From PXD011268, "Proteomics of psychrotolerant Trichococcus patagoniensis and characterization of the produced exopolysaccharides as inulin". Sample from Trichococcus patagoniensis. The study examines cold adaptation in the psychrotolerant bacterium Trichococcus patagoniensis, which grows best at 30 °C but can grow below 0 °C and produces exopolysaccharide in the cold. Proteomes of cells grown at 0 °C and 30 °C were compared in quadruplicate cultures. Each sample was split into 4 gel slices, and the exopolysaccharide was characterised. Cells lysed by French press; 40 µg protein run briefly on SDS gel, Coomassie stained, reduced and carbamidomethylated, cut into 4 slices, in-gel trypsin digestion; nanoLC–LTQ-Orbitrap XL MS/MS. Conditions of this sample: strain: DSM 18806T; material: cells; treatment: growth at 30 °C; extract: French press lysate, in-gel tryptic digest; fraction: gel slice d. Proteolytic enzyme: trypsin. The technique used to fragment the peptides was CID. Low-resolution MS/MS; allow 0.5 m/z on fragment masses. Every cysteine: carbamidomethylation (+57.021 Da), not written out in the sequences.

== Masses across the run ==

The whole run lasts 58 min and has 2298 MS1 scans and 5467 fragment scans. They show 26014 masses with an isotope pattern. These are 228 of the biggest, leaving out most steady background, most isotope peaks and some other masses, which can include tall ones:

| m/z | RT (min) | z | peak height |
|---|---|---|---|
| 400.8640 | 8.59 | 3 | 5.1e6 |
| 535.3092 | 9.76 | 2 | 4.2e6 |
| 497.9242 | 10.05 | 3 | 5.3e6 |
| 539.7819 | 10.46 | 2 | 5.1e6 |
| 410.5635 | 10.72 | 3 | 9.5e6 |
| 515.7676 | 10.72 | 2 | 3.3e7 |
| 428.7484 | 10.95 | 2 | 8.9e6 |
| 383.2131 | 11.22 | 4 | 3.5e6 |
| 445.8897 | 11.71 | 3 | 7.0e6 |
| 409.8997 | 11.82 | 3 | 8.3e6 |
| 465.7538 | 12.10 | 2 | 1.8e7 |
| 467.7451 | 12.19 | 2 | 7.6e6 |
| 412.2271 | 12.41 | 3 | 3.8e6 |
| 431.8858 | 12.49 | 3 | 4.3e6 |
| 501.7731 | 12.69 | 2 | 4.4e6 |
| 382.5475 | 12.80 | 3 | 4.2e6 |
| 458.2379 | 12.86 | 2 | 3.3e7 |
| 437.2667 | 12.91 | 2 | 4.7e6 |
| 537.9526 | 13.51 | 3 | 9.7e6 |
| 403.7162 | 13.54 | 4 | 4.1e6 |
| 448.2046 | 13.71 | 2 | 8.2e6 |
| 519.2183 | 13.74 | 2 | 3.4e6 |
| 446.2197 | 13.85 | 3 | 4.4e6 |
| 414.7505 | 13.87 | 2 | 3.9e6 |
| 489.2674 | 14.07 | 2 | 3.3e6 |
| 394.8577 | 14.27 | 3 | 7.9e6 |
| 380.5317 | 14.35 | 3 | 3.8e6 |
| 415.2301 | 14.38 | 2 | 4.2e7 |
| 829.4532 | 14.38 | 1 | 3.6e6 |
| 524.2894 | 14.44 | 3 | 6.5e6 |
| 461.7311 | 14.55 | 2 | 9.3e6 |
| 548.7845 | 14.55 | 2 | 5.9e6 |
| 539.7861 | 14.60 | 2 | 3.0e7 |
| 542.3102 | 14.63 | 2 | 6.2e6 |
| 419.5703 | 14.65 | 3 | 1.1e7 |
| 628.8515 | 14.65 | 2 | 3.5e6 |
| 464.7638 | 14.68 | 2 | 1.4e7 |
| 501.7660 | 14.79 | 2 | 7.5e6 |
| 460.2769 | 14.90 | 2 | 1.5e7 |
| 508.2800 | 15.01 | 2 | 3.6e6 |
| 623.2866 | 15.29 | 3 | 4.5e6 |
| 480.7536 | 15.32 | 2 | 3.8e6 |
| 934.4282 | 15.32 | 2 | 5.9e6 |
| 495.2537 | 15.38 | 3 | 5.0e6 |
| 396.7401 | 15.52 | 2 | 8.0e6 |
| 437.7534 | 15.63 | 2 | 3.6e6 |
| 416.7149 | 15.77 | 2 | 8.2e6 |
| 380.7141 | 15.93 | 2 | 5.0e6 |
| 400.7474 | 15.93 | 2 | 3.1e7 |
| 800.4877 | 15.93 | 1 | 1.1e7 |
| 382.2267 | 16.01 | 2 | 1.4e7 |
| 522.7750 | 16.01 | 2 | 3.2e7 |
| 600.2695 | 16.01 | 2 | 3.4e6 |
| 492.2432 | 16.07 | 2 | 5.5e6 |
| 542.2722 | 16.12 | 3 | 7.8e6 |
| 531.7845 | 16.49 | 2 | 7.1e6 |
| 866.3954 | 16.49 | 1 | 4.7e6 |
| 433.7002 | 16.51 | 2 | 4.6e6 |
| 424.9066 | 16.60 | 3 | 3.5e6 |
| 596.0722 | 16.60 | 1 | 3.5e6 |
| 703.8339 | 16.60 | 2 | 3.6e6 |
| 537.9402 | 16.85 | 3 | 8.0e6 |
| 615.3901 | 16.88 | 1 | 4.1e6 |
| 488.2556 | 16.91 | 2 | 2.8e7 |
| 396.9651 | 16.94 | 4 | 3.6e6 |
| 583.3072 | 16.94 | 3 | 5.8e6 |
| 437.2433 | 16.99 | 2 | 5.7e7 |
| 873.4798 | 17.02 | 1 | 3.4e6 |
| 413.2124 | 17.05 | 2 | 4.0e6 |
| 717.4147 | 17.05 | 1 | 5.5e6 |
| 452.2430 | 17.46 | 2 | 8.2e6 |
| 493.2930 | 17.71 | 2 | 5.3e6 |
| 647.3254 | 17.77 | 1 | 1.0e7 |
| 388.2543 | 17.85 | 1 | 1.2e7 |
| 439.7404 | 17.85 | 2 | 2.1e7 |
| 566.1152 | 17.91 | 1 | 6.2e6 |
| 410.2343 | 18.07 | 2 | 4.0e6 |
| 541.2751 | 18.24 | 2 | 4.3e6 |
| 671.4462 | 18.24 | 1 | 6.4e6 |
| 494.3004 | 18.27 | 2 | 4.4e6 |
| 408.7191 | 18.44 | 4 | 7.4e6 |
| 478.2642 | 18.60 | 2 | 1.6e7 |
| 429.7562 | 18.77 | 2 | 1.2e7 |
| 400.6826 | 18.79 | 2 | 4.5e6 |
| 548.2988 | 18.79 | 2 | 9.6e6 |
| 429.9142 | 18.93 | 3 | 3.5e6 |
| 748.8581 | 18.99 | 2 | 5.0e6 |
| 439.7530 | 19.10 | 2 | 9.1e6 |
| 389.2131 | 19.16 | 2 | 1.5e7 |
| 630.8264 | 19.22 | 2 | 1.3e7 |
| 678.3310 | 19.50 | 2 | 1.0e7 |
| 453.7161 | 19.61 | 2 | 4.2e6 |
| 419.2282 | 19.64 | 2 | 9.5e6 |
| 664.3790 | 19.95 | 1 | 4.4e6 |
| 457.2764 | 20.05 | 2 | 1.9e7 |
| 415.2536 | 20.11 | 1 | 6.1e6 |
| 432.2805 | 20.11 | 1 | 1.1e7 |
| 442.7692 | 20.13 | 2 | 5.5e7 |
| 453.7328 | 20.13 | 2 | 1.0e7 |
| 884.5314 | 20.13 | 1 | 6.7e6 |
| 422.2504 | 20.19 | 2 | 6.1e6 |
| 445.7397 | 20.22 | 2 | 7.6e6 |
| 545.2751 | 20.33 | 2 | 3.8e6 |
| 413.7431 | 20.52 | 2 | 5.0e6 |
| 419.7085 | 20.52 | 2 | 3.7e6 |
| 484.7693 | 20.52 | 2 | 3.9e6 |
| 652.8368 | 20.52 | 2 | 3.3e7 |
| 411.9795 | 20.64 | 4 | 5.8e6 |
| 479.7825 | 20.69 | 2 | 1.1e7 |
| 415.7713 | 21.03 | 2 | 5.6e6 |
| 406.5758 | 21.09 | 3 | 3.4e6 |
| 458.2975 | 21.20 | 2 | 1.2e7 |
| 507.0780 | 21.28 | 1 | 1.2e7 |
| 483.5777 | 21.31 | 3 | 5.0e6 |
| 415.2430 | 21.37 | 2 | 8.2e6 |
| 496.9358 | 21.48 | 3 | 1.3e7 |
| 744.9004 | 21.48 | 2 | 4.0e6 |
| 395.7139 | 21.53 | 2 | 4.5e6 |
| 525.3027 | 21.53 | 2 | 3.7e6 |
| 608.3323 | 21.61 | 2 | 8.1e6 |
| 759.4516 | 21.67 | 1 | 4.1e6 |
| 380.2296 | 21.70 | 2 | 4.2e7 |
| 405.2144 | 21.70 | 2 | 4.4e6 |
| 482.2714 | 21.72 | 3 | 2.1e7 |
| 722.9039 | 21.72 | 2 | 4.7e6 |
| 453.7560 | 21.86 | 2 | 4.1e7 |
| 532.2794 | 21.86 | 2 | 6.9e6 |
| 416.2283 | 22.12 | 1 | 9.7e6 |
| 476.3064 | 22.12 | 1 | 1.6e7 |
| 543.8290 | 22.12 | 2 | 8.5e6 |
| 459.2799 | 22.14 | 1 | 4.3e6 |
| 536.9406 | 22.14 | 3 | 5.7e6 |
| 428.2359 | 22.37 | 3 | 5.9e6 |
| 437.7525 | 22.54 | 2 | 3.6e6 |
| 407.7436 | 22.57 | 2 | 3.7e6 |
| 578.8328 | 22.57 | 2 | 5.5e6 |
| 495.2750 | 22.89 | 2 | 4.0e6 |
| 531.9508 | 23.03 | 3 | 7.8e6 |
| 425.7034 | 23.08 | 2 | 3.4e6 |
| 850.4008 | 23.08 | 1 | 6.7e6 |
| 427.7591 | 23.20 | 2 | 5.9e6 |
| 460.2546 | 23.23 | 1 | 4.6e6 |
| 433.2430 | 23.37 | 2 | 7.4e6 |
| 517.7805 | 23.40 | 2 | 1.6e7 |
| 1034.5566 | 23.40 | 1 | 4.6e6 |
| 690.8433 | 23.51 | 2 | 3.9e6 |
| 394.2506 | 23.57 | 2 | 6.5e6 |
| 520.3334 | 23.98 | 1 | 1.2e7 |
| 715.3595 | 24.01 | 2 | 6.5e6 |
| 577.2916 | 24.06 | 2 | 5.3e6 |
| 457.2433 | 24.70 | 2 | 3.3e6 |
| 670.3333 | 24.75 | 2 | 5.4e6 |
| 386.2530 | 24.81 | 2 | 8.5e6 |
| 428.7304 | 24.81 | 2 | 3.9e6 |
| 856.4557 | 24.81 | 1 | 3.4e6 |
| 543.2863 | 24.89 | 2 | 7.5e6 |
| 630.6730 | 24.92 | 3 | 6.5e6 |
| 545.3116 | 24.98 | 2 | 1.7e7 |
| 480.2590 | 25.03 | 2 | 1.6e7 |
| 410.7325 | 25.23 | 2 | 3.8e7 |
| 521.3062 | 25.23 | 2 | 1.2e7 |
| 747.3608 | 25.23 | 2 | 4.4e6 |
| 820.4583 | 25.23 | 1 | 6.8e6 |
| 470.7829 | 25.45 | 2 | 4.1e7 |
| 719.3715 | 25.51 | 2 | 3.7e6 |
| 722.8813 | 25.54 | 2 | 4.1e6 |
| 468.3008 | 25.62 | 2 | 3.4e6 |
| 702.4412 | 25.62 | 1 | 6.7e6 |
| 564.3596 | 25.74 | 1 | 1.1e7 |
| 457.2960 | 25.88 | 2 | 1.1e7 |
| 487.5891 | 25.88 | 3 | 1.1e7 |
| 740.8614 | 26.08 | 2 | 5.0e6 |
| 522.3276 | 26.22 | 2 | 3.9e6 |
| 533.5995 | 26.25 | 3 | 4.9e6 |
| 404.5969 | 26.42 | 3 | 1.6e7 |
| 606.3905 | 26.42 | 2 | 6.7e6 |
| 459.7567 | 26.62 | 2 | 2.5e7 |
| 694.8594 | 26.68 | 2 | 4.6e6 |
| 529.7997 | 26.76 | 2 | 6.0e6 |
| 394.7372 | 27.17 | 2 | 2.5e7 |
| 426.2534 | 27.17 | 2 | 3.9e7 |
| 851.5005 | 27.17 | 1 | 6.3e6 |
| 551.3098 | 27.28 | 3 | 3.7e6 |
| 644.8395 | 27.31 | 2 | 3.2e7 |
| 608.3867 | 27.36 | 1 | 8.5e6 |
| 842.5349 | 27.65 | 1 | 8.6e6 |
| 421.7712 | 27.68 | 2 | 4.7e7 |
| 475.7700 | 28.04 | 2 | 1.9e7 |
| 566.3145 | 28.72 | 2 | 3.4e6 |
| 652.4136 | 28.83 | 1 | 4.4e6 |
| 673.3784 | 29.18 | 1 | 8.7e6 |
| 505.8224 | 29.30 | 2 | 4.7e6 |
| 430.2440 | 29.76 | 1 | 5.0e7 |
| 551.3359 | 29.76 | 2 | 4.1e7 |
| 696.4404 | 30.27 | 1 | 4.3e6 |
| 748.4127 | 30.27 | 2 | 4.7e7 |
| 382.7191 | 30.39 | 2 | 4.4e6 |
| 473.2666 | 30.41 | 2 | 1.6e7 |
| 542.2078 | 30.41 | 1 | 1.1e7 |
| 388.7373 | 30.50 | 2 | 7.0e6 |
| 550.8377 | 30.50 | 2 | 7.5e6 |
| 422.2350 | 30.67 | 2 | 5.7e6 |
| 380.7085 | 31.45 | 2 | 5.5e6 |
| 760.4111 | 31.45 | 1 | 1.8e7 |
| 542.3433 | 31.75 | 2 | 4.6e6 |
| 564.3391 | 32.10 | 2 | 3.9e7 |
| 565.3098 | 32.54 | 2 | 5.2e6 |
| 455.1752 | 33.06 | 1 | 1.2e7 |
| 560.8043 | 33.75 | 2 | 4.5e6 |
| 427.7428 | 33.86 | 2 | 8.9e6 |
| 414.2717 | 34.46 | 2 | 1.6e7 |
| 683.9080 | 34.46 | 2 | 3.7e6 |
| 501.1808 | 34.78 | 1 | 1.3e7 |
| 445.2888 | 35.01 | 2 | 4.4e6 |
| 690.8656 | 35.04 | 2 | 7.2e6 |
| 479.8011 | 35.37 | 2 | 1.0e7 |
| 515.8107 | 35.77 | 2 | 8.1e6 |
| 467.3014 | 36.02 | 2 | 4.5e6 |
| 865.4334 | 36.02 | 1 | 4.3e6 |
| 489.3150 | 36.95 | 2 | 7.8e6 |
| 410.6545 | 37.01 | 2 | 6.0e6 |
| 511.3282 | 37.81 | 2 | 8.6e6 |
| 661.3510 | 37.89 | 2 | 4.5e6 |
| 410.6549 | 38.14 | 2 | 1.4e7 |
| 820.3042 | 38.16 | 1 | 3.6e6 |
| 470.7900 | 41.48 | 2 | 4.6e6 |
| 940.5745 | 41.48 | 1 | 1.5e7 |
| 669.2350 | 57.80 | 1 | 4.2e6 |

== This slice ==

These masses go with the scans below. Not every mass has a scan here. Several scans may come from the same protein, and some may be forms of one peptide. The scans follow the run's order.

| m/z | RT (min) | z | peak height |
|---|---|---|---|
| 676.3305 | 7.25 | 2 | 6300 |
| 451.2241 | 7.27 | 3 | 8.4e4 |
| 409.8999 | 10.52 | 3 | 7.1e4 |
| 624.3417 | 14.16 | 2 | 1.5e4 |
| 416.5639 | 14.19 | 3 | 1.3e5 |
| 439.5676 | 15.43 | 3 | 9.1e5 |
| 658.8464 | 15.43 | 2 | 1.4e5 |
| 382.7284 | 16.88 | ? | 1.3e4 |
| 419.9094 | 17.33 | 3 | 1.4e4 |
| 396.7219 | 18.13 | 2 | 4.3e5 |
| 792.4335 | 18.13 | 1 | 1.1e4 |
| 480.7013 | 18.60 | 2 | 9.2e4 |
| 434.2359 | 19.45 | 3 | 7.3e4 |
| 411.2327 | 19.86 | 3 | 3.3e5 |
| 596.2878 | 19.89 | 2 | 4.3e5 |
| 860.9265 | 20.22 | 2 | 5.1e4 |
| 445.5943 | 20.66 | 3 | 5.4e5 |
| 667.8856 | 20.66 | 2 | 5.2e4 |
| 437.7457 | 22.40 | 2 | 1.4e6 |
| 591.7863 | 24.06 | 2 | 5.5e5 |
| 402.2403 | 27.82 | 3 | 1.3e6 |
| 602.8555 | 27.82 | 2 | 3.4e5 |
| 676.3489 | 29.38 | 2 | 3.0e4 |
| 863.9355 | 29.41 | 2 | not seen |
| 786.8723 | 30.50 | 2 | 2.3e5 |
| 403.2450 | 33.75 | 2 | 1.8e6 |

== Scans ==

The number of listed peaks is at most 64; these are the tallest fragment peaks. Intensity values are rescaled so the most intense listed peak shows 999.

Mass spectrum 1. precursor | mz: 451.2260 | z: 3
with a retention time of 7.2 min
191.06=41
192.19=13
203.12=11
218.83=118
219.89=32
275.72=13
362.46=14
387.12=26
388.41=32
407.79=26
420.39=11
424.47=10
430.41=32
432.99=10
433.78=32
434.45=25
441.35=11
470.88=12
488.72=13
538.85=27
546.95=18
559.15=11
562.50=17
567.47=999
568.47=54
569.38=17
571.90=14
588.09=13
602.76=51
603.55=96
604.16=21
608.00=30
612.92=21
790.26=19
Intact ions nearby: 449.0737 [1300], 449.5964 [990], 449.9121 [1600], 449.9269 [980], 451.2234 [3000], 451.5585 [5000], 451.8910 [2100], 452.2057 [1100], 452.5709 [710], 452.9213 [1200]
Peak labels:
mz,ion
538.85,y11++
602.76,y13++ +AG
218.83,b2+ +FA
603.55,b13++
191.06,a2+
567.47,y12++ or b12++
Proposed peptide: FAGGTKSDAANNAK
Conf.: 99%
Could also be: none

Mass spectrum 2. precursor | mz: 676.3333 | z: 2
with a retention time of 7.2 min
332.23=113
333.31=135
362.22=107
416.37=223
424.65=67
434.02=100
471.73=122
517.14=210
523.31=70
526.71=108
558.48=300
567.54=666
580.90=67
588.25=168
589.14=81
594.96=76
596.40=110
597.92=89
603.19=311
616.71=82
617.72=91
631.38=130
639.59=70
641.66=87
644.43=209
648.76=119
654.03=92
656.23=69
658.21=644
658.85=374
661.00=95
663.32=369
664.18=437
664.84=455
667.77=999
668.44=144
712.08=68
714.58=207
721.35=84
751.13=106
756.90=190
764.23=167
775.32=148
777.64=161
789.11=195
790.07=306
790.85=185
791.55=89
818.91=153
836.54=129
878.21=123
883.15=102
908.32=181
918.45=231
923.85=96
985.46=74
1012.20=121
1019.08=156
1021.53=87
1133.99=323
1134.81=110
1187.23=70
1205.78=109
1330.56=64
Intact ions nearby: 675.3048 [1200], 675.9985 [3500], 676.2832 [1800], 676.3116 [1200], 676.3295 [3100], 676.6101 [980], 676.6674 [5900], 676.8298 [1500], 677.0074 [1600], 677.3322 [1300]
Peak labels:
mz,ion
332.23,y3+ +NAK
517.14,y5+ +AN
588.25,y6+ +A
790.07,y8+ +SD
918.45,y9+ +K
333.31,b4+
434.02,b5+ +T
764.23,b8+ +KSD
631.38,b7-H2O+
567.54,y12++ or b12++
603.19,y13++ or b13++
589.14,y6+ 13C
Proposed peptide: FAGGTKSDAANNAK
Conf.: 99%
Could also be: none

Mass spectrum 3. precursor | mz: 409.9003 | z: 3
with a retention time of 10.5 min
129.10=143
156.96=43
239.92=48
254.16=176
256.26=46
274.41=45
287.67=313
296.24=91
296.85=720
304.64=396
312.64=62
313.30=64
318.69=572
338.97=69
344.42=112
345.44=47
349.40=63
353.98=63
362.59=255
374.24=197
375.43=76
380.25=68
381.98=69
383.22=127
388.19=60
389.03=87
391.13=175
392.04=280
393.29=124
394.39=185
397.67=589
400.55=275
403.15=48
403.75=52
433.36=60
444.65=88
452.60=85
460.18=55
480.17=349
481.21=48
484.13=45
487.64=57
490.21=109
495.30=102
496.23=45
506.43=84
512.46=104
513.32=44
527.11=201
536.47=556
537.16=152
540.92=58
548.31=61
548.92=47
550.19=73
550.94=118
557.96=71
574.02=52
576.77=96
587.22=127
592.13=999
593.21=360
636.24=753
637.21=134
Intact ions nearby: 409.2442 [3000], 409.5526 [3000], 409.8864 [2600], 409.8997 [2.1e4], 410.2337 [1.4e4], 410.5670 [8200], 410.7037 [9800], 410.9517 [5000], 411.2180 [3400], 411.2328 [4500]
Peak labels:
mz,ion
495.30,y4+
592.13,y5+ +P
296.85,y5++
536.47,y9++
391.13,y10+++ +V
313.30,b3+ +GVR
254.16,b5++ +PP
636.24,b6+ +E
318.69,b6++
393.29,b4-NH3+
129.10,a2+ or y1-H2O+
496.23,y4+ 13C
593.21,y5+ 13C
637.21,b6+ 13C
Proposed peptide: GVRPPEPYKGK
Conf.: 99%
Could also be: none

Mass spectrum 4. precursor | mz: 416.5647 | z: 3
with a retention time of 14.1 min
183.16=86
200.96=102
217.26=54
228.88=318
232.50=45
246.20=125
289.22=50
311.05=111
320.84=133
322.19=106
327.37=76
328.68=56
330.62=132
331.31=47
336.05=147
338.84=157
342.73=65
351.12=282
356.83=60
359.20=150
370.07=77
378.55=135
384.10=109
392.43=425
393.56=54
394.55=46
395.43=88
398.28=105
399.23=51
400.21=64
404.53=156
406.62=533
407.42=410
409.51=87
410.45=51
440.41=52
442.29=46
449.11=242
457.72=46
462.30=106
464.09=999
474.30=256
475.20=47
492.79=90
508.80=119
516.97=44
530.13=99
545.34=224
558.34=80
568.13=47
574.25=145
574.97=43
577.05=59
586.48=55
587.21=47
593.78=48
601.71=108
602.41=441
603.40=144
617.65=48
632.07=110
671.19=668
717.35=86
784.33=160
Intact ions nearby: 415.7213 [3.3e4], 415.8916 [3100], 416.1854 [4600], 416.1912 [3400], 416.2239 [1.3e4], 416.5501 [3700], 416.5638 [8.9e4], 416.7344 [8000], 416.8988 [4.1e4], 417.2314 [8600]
Peak labels:
mz,ion
351.12,y3+ +GM[Oxidation]K
464.09,y4+ +I
545.34,y11++
671.19,b8+
336.05,b8++
784.33,b9+ +I
392.43,b9++
449.11,b10++ +I
Proposed peptide: ASAKGANAIIGM[Oxidation]K
Conf.: 90%
Could also be: none

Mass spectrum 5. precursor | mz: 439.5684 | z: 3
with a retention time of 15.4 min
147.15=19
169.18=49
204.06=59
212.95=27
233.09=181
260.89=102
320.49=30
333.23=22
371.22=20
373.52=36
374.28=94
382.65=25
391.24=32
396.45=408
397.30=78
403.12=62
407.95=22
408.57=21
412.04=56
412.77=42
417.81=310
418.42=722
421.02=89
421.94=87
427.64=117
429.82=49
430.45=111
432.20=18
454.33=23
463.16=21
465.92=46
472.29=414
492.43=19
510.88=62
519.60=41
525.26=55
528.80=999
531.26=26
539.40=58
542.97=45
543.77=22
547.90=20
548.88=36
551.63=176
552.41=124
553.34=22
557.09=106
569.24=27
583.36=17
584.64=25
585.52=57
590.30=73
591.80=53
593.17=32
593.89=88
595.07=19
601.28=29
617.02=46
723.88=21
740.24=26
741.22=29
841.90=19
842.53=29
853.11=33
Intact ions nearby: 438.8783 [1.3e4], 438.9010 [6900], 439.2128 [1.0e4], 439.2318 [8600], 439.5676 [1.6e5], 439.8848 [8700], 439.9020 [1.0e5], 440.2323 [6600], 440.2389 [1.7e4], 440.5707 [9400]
Peak labels:
mz,ion
147.15,y1+ +K
204.06,y2+ +G
333.23,y3+ +E
432.20,y4+ +V
569.24,y5+ +H
741.22,y7+ +TA
371.22,y7++
842.53,y8+ +T
472.29,y9++ +T
528.80,y10++ +I
260.89,b2+ +M[Oxidation]I
374.28,b3+ +I
557.09,b10++
233.09,a2+
Proposed peptide: M[Oxidation]IITTTAHVEGK
Conf.: 99%
Could also be: none

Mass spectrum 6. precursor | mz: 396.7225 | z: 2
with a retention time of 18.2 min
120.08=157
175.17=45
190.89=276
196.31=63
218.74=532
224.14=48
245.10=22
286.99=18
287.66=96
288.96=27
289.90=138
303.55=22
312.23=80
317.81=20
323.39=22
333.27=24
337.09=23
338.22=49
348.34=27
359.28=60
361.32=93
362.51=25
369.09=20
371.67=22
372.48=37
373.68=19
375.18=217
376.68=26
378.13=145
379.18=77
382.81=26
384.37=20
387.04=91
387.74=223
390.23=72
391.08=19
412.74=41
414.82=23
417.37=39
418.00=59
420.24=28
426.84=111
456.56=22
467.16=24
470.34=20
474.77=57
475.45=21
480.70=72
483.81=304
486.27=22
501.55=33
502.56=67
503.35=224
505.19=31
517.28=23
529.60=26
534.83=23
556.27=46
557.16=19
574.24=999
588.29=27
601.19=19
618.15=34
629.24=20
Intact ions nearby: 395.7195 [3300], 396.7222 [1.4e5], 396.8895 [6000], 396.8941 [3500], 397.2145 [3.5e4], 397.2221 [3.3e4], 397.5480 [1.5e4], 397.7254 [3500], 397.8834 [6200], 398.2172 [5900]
Peak labels:
mz,ion
375.18,y3+ +SLR
503.35,y4+ +Q
574.24,y5+ +A
287.66,y5++
361.32,y6++ +F
218.74,b2+ +AF
289.90,b3+ +A
418.00,b4+ +Q
505.19,b5+ +S
618.15,b6+ +L
556.27,y5-H2O+
190.89,a2+
387.74,p-H2O++
120.08,immonium F
Proposed peptide: AFAQSLR
Conf.: 99%
Could also be: none

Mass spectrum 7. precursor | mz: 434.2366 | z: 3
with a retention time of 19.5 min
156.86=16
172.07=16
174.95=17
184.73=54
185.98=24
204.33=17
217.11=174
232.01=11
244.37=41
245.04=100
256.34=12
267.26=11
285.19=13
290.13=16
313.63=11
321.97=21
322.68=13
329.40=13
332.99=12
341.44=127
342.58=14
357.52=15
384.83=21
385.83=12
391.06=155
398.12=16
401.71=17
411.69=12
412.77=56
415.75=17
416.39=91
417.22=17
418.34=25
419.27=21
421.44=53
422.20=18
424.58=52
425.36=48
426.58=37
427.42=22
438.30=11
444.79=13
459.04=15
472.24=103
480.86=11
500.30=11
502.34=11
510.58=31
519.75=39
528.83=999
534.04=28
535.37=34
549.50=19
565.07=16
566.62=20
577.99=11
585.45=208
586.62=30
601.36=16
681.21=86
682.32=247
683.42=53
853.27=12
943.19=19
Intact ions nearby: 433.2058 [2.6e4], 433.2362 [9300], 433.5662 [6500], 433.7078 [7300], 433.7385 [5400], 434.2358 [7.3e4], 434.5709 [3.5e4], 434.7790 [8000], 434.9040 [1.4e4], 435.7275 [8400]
Compared with scan 5, the neutral mass is about 16.00 Da lighter. The peaks in common include that scan's y9++ and y10++. Moved by the same mass: scan 5's b2+ to 245.04.
Peak labels:
mz,ion
472.24,y9++
528.83,y10++ +I
585.45,y11++ +I
245.04,b2+ +MI
412.77,y8-H2O++
519.75,y10-H2O++
217.11,a2+
Proposed peptide: MIITTTAHVEGK
Conf.: 99%
Could also be: none

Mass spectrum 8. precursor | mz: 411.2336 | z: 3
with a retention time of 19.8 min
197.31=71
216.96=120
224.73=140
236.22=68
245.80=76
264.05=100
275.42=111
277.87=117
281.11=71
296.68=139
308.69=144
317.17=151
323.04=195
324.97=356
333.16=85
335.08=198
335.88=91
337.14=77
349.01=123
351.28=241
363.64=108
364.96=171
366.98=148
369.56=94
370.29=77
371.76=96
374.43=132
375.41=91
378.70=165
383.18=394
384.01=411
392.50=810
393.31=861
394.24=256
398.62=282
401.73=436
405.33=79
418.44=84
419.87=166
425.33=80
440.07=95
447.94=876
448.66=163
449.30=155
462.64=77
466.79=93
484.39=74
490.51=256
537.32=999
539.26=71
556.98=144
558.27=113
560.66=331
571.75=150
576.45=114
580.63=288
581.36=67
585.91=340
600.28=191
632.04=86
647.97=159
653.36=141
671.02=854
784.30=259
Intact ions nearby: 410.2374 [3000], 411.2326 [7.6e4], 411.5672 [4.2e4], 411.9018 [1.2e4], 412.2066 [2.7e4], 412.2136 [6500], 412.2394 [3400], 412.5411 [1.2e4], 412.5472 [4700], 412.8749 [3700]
Compared with scan 4, this peptide measures about 15.99 Da lighter. The peaks in common include that scan's b9+, b9++ and b10++. Moved by the same mass, divided by the ion's charge: scan 4's y3+ to 335.08, y4+ to 447.94, y11++ to 537.32.
Peak labels:
mz,ion
277.87,y2+ +MK
335.08,y3+ +G
447.94,y4+ +I
281.11,y5++ +I
537.32,y11++
580.63,y12++ +S
600.28,b7+
784.30,b9+ +AI
392.50,b9++
449.30,b10++ +I
405.33,p-H2O+++
Proposed peptide: ASAKGANAIIGMK
Conf.: 99%
Could also be: none

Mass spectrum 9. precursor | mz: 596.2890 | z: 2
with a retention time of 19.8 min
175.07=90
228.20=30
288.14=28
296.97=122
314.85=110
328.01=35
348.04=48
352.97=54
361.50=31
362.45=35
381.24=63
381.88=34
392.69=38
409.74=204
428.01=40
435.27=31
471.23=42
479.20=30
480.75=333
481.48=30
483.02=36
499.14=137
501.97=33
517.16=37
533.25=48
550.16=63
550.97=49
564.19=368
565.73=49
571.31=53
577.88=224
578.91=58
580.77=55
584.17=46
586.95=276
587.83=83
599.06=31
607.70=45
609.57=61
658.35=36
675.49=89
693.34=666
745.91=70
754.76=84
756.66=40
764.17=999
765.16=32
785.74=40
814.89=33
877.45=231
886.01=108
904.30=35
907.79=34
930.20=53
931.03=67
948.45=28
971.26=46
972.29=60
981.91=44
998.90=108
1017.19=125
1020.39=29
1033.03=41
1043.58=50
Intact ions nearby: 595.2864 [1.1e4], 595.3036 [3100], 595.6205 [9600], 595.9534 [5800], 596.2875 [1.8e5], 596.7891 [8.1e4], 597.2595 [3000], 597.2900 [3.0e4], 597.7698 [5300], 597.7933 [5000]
Peak labels:
mz,ion
175.07,y1+ +R
288.14,y2+ +I
564.19,y4+ +M[Oxidation]E
693.34,y5+ +E
764.17,y6+ +A
877.45,y7+ +L
948.45,y8+ +A
314.85,b3+ +ENA
428.01,b4+ +L
499.14,b5+ +A
904.30,b8+ +EM[Oxidation]E
1017.19,b9+ +I
296.97,b3-H2O+
586.95,p-H2O++
765.16,y6+ 13C
Proposed peptide: ENALAEM[Oxidation]EIR
Conf.: 99%
Could also be: none

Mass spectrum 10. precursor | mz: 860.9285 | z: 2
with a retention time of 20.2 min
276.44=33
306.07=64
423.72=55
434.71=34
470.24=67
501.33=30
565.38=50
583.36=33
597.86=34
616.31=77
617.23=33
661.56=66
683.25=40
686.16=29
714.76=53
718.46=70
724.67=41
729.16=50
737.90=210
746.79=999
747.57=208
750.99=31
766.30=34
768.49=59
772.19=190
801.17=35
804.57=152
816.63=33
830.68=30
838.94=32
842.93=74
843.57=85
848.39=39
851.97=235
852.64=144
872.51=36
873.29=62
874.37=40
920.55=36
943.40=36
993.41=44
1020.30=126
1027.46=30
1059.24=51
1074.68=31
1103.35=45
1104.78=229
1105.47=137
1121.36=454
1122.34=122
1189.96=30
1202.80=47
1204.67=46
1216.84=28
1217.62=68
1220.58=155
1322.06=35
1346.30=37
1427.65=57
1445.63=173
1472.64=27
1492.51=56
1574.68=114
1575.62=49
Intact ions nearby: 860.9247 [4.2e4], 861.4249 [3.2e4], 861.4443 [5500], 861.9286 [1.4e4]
Peak labels:
mz,ion
616.31,y5+
772.19,y6+ +R
873.29,y7+ +T
1020.30,y8+ +F
1121.36,y9+ +T
1220.58,y10+ +V
718.46,y12++ +NT
1492.51,y13+ +G
746.79,y13++
804.57,y14++ +D
848.39,b8+
1105.47,b10+ +TR
1445.63,b13+ +PNE
1574.68,b14+ +E
1103.35,y9-H2O+
737.90,y13-H2O++
583.36,b6-NH3+
683.25,b7-H2O+
1427.65,b13-H2O+
851.97,p-H2O++
852.64,p-NH3++
617.23,y5+ 13C
874.37,y7+ 13C
1122.34,y9+ 13C
1575.62,b14+ 13C
Proposed peptide: IDGNTVTFTRPNEEK
Conf.: 99%
Could also be: none

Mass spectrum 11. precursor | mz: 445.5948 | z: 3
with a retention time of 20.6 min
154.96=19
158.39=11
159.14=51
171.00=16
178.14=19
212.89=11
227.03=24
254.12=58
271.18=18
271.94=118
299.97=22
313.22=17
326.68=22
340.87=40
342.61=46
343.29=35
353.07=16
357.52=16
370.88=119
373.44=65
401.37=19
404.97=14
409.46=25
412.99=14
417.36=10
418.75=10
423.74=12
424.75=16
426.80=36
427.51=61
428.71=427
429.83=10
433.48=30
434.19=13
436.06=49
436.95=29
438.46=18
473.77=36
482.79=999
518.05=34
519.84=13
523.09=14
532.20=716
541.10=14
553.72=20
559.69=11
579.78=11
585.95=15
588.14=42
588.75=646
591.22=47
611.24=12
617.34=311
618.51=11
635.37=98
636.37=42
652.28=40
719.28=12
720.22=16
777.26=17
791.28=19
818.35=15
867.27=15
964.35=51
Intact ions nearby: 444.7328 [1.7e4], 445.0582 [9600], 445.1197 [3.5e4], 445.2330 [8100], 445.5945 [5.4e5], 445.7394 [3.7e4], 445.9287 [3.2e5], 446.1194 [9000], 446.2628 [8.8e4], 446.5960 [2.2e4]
Peak labels:
mz,ion
652.28,y6+
326.68,y6++
964.35,y9+ +PSK
482.79,y9++
532.20,y10++ +V
588.75,y11++ +L
617.34,y12++ +G
271.94,b3+ +TGL
370.88,b4+ +V
635.37,y6-NH3+
473.77,y9-H2O++
254.12,b3-H2O+
636.37,y6-NH3+ 13C
Proposed peptide: TGLVPSKSGVYVK
Conf.: 99%
Could also be: none

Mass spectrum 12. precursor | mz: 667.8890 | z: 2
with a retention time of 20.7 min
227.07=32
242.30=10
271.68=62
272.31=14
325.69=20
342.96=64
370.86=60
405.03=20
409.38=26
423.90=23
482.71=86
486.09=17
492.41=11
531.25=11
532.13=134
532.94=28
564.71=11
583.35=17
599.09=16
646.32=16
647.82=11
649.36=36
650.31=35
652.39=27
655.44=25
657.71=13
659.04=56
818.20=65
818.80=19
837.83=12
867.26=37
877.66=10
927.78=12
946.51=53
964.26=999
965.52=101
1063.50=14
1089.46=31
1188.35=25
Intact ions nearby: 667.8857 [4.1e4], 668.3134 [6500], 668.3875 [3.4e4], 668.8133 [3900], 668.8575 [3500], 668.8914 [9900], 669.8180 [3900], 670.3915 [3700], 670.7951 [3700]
Same neutral mass as scan 11, in a different charge state and at about the same time. Recurring here: scan 11's b4+, y9+, y9++ and y10++.
Peak labels:
mz,ion
867.26,y8+
964.26,y9+ +P
482.71,y9++
532.13,y10++ +V
370.86,b4+
1089.46,b11+
1188.35,b12+ +V
342.96,a4+
Proposed peptide: TGLVPSKSGVYVK
Conf.: 99%
Could also be: none

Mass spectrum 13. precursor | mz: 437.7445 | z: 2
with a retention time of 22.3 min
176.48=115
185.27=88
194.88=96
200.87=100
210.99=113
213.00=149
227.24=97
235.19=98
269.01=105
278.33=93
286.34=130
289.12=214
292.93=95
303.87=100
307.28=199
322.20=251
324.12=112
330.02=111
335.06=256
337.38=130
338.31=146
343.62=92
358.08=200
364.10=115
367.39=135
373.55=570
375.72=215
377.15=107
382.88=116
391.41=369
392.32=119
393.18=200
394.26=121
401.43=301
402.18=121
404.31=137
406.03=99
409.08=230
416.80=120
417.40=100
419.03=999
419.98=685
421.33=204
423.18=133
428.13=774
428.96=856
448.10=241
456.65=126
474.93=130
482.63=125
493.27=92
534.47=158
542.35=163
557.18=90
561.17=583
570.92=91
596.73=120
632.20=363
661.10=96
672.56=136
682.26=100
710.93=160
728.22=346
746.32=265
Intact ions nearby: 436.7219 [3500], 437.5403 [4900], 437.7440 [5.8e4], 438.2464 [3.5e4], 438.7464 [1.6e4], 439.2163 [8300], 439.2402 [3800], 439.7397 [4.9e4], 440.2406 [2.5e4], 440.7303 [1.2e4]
Peak labels:
mz,ion
335.06,y3+ +GMK
448.10,y4+ +I
561.17,y5+ +I
632.20,y6+ +A
746.32,y7+ +N
373.55,y7++
728.22,b8+
409.08,b5-H2O+ or y8++
428.96,p-H2O++
Proposed peptide: GANAIIGMK
Conf.: 99%
Could also be: none

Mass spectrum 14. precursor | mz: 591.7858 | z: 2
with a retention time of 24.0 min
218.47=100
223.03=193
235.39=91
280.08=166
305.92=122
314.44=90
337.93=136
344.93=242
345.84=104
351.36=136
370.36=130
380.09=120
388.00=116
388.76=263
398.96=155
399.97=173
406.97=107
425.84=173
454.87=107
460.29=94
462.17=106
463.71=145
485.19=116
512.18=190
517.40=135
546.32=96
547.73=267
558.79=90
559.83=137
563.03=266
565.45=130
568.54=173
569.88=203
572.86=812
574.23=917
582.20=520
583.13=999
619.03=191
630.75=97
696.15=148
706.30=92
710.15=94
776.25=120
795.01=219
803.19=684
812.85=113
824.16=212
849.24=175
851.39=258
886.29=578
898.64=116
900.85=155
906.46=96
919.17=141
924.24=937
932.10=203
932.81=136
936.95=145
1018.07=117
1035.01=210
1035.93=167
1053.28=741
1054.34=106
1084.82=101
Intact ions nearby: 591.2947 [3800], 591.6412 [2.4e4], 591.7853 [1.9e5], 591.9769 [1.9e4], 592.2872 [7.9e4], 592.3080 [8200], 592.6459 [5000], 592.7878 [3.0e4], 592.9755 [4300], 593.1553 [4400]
Peak labels:
mz,ion
344.93,y3+ +VAR
280.08,y5++ +LT
803.19,y7+ +DE
932.10,y8+ +E
380.09,b3+ +SYE
919.17,b8-H2O+
223.03,a2+
Proposed peptide: SYEDELTVAR
Conf.: 85%
Could also be: none

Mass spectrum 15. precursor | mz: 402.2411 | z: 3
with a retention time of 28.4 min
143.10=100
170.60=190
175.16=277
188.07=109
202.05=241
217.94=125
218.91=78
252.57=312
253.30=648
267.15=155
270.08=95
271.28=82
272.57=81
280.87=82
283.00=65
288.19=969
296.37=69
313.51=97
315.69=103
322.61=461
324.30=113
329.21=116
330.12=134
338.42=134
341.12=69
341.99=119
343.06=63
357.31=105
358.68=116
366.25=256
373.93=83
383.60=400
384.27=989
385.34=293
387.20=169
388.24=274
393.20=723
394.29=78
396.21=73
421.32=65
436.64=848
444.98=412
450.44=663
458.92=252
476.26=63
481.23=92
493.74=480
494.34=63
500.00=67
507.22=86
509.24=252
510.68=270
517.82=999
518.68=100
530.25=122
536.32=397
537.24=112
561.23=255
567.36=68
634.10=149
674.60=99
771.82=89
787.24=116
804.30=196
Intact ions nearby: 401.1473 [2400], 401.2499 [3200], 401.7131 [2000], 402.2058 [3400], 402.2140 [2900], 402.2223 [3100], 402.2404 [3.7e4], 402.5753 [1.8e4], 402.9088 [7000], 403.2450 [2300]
Peak labels:
mz,ion
175.16,y1+ +R
288.19,y2+ +I
530.25,y4+ +EI
322.61,y5++ +N
517.82,y8++ +KYV
383.60,y9+++ +I
561.23,b5+
338.42,b6++ +N
804.30,b7+ +E
270.08,y2-H2O+
450.44,b8-H2O++
143.10,a2+
396.21,p-H2O+++
Proposed peptide: GIKYVNEIIR
Conf.: 98%
Could also be: none

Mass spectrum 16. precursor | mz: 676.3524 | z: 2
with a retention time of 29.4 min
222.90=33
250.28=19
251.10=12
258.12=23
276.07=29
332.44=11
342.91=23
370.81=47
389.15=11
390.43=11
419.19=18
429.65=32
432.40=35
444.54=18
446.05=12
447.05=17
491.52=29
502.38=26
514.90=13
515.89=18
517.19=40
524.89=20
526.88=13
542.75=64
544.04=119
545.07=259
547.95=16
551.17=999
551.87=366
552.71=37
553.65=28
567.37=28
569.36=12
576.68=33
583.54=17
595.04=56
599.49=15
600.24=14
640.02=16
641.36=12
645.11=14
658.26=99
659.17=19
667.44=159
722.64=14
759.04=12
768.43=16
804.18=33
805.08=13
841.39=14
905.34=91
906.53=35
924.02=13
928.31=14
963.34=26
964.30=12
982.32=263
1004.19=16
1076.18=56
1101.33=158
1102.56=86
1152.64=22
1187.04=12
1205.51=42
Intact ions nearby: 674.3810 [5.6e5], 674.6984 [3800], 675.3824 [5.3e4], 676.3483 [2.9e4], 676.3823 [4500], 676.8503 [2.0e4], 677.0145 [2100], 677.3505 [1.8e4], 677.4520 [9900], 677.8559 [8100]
Peak labels:
mz,ion
658.26,y6+
432.40,b3+ +M[Oxidation]KR
963.34,b8+
1205.51,b10+ +LE
551.17,a4+
667.44,p-H2O++
659.17,y6+ 13C
964.30,b8+ 13C
Proposed peptide: M[Oxidation]KRM[Oxidation]DVIGLEK
Conf.: 35%
Could also be: none

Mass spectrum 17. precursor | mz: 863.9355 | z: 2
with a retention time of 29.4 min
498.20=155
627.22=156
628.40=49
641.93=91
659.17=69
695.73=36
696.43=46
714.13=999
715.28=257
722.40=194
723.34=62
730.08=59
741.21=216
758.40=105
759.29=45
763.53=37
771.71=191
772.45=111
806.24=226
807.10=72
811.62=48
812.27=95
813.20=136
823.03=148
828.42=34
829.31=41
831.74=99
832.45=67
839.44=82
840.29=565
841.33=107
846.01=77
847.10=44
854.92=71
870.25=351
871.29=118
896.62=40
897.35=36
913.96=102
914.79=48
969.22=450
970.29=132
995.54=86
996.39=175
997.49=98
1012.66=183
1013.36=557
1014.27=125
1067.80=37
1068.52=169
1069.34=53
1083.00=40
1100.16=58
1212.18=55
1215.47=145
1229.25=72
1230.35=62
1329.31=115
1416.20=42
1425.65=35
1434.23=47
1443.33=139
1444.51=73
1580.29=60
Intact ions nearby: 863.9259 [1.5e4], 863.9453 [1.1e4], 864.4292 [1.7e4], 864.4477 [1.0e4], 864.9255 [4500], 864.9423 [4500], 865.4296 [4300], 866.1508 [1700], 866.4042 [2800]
Peak labels:
mz,ion
498.20,y4+
627.22,y5+ +E
714.13,y6+ +S
813.20,y7+ +V
870.25,y8+ +G
969.22,y9+ +V
1068.52,y10+ +V
1215.47,y11+ +M[Oxidation]
1329.31,y12+ +N
1443.33,y13+ +N
722.40,y13++
771.71,y14++ +V
828.42,y15++ +L
659.17,b6+
758.40,b7+ +V
1013.36,b10+ +VGV
1425.65,y13-H2O+
641.93,b6-NH3+
741.21,b7-NH3+
839.44,b8-H2O+
840.29,b8-NH3+
897.35,b9-NH3+
995.54,b10-H2O+
996.39,b10-NH3+
730.08,a7+
829.31,a8+
854.92,p-H2O++
628.40,y5+ 13C
715.28,y6+ 13C
759.29,b7+ 13C
841.33,b8-NH3+ 13C
871.29,y8+ 13C
970.29,y9+ 13C
997.49,b10-NH3+ 13C
1014.27,b10+ 13C
1069.34,y10+ 13C
1444.51,y13+ 13C
Proposed peptide: ALVNNM[Oxidation]VVGVSEGFM[Oxidation]K
Conf.: 99%
Could also be: none

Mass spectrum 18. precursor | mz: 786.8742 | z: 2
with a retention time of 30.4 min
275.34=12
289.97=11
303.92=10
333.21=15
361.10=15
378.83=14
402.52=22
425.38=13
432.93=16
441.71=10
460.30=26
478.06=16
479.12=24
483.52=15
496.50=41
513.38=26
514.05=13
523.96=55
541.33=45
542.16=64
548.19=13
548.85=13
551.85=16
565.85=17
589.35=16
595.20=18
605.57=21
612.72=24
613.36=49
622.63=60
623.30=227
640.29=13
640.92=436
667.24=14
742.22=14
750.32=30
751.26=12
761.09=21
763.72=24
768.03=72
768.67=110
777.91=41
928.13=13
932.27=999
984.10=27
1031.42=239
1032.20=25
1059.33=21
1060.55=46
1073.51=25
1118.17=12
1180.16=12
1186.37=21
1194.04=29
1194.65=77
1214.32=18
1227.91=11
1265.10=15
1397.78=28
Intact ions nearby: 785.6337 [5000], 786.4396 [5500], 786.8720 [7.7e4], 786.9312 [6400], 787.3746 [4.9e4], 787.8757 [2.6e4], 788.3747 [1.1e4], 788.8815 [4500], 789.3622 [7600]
Peak labels:
mz,ion
460.30,y4+
932.27,y8+
1031.42,y9+ +V
1194.65,y10+ +Y
542.16,b5+
640.92,b6+ +V
523.96,b5-H2O+
623.30,b6-H2O+
613.36,a6+
1186.37,a11+
777.91,p-H2O++
Proposed peptide: YGSAYVPMDETLAR
Conf.: 90%
Could also be: none

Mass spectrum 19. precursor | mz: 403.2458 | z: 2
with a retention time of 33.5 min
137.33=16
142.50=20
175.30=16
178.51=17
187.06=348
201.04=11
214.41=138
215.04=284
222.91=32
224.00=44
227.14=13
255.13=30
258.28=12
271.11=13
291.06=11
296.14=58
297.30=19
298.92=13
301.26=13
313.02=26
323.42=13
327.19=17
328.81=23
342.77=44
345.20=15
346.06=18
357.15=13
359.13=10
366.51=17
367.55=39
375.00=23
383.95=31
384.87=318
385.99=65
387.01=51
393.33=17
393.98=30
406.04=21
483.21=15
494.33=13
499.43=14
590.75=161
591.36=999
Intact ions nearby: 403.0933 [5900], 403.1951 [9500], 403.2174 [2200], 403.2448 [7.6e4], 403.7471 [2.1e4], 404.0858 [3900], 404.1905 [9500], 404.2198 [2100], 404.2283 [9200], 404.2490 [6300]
Peak labels:
mz,ion
591.36,y5+
296.14,y5++
215.04,b2+ +TI
187.06,a2+
Proposed peptide: TIPFLSK
Conf.: 60%
Could also be: none

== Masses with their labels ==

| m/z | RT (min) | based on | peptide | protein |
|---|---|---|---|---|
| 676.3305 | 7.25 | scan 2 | FAGGTKSDAANNAK | dITP/XTP pyrophosphatase (A0A2T5IKL8) |
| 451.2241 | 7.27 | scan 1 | FAGGTKSDAANNAK | dITP/XTP pyrophosphatase (A0A2T5IKL8) |
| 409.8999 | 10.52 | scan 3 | GVRPPEPYKGK | rplF |
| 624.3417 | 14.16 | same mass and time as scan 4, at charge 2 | ASAKGANAIIGM[Oxidation]K | UPF0145 protein C8U37_1214 (A0A2T5ICS8) |
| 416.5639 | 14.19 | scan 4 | ASAKGANAIIGM[Oxidation]K | UPF0145 protein C8U37_1214 (A0A2T5ICS8) |
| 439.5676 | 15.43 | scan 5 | M[Oxidation]IITTTAHVEGK | UPF0145 protein C8U37_1214 (A0A2T5ICS8) |
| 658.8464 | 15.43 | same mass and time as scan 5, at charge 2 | M[Oxidation]IITTTAHVEGK | UPF0145 protein C8U37_1214 (A0A2T5ICS8) |
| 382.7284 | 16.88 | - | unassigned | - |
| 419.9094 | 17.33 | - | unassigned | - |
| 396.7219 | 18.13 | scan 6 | AFAQSLR | hisB |
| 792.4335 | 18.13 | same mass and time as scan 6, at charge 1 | AFAQSLR | hisB |
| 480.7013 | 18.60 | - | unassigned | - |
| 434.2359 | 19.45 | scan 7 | MIITTTAHVEGK | UPF0145 protein C8U37_1214 (A0A2T5ICS8) |
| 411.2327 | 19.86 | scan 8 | ASAKGANAIIGMK | UPF0145 protein C8U37_1214 (A0A2T5ICS8) |
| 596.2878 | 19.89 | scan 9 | ENALAEM[Oxidation]EIR | UPF0145 protein C8U37_1214 (A0A2T5ICS8) |
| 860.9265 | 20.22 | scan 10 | IDGNTVTFTRPNEEK | rplF |
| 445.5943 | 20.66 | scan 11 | TGLVPSKSGVYVK | carbamoyl-phosphate synthase (glutamine-hydrolyzing) (A0A2T5I7R2) |
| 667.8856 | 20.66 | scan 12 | TGLVPSKSGVYVK | carbamoyl-phosphate synthase (glutamine-hydrolyzing) (A0A2T5I7R2) |
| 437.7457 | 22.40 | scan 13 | GANAIIGMK | UPF0145 protein C8U37_1214 (A0A2T5ICS8) |
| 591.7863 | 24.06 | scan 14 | SYEDELTVAR | UPF0145 protein C8U37_1214 (A0A2T5ICS8) |
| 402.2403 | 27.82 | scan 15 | GIKYVNEIIR | rplF |
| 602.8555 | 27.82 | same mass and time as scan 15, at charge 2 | GIKYVNEIIR | rplF |
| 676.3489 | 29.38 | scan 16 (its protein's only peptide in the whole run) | M[Oxidation]KRM[Oxidation]DVIGLEK (only a guess) | Oxaloacetate decarboxylase alpha subunit (A0A2T5ICP1), if the peptide is right (rests on one peptide) |
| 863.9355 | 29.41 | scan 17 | ALVNNM[Oxidation]VVGVSEGFM[Oxidation]K | rplF |
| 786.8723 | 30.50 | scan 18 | YGSAYVPMDETLAR | hisB |
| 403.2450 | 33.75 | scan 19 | TIPFLSK (uncertain) | carbamoyl-phosphate synthase (glutamine-hydrolyzing) (A0A2T5I7R2), if the peptide is right |

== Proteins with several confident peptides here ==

- Scans 3, 10, 15 and 17: 4 peptides of Large ribosomal subunit protein uL6 (rplF, A0A2T5IP81). These scans cover residues 45-59, 70-85 and 150-170 of its 178 residues.
- Scans 4, 5, 7, 8, 9, 13 and 14: 5 peptides of UPF0145 protein C8U37_1214 (C8U37_1214, A0A2T5ICS8). These scans cover residues 1-12 and 49-81 of its 113 residues.
- Scans 6 and 18: 2 peptides of Imidazoleglycerol-phosphate dehydratase (hisB, A0A2T5ID97). These scans cover residues 89-102 and 167-173 of its 192 residues.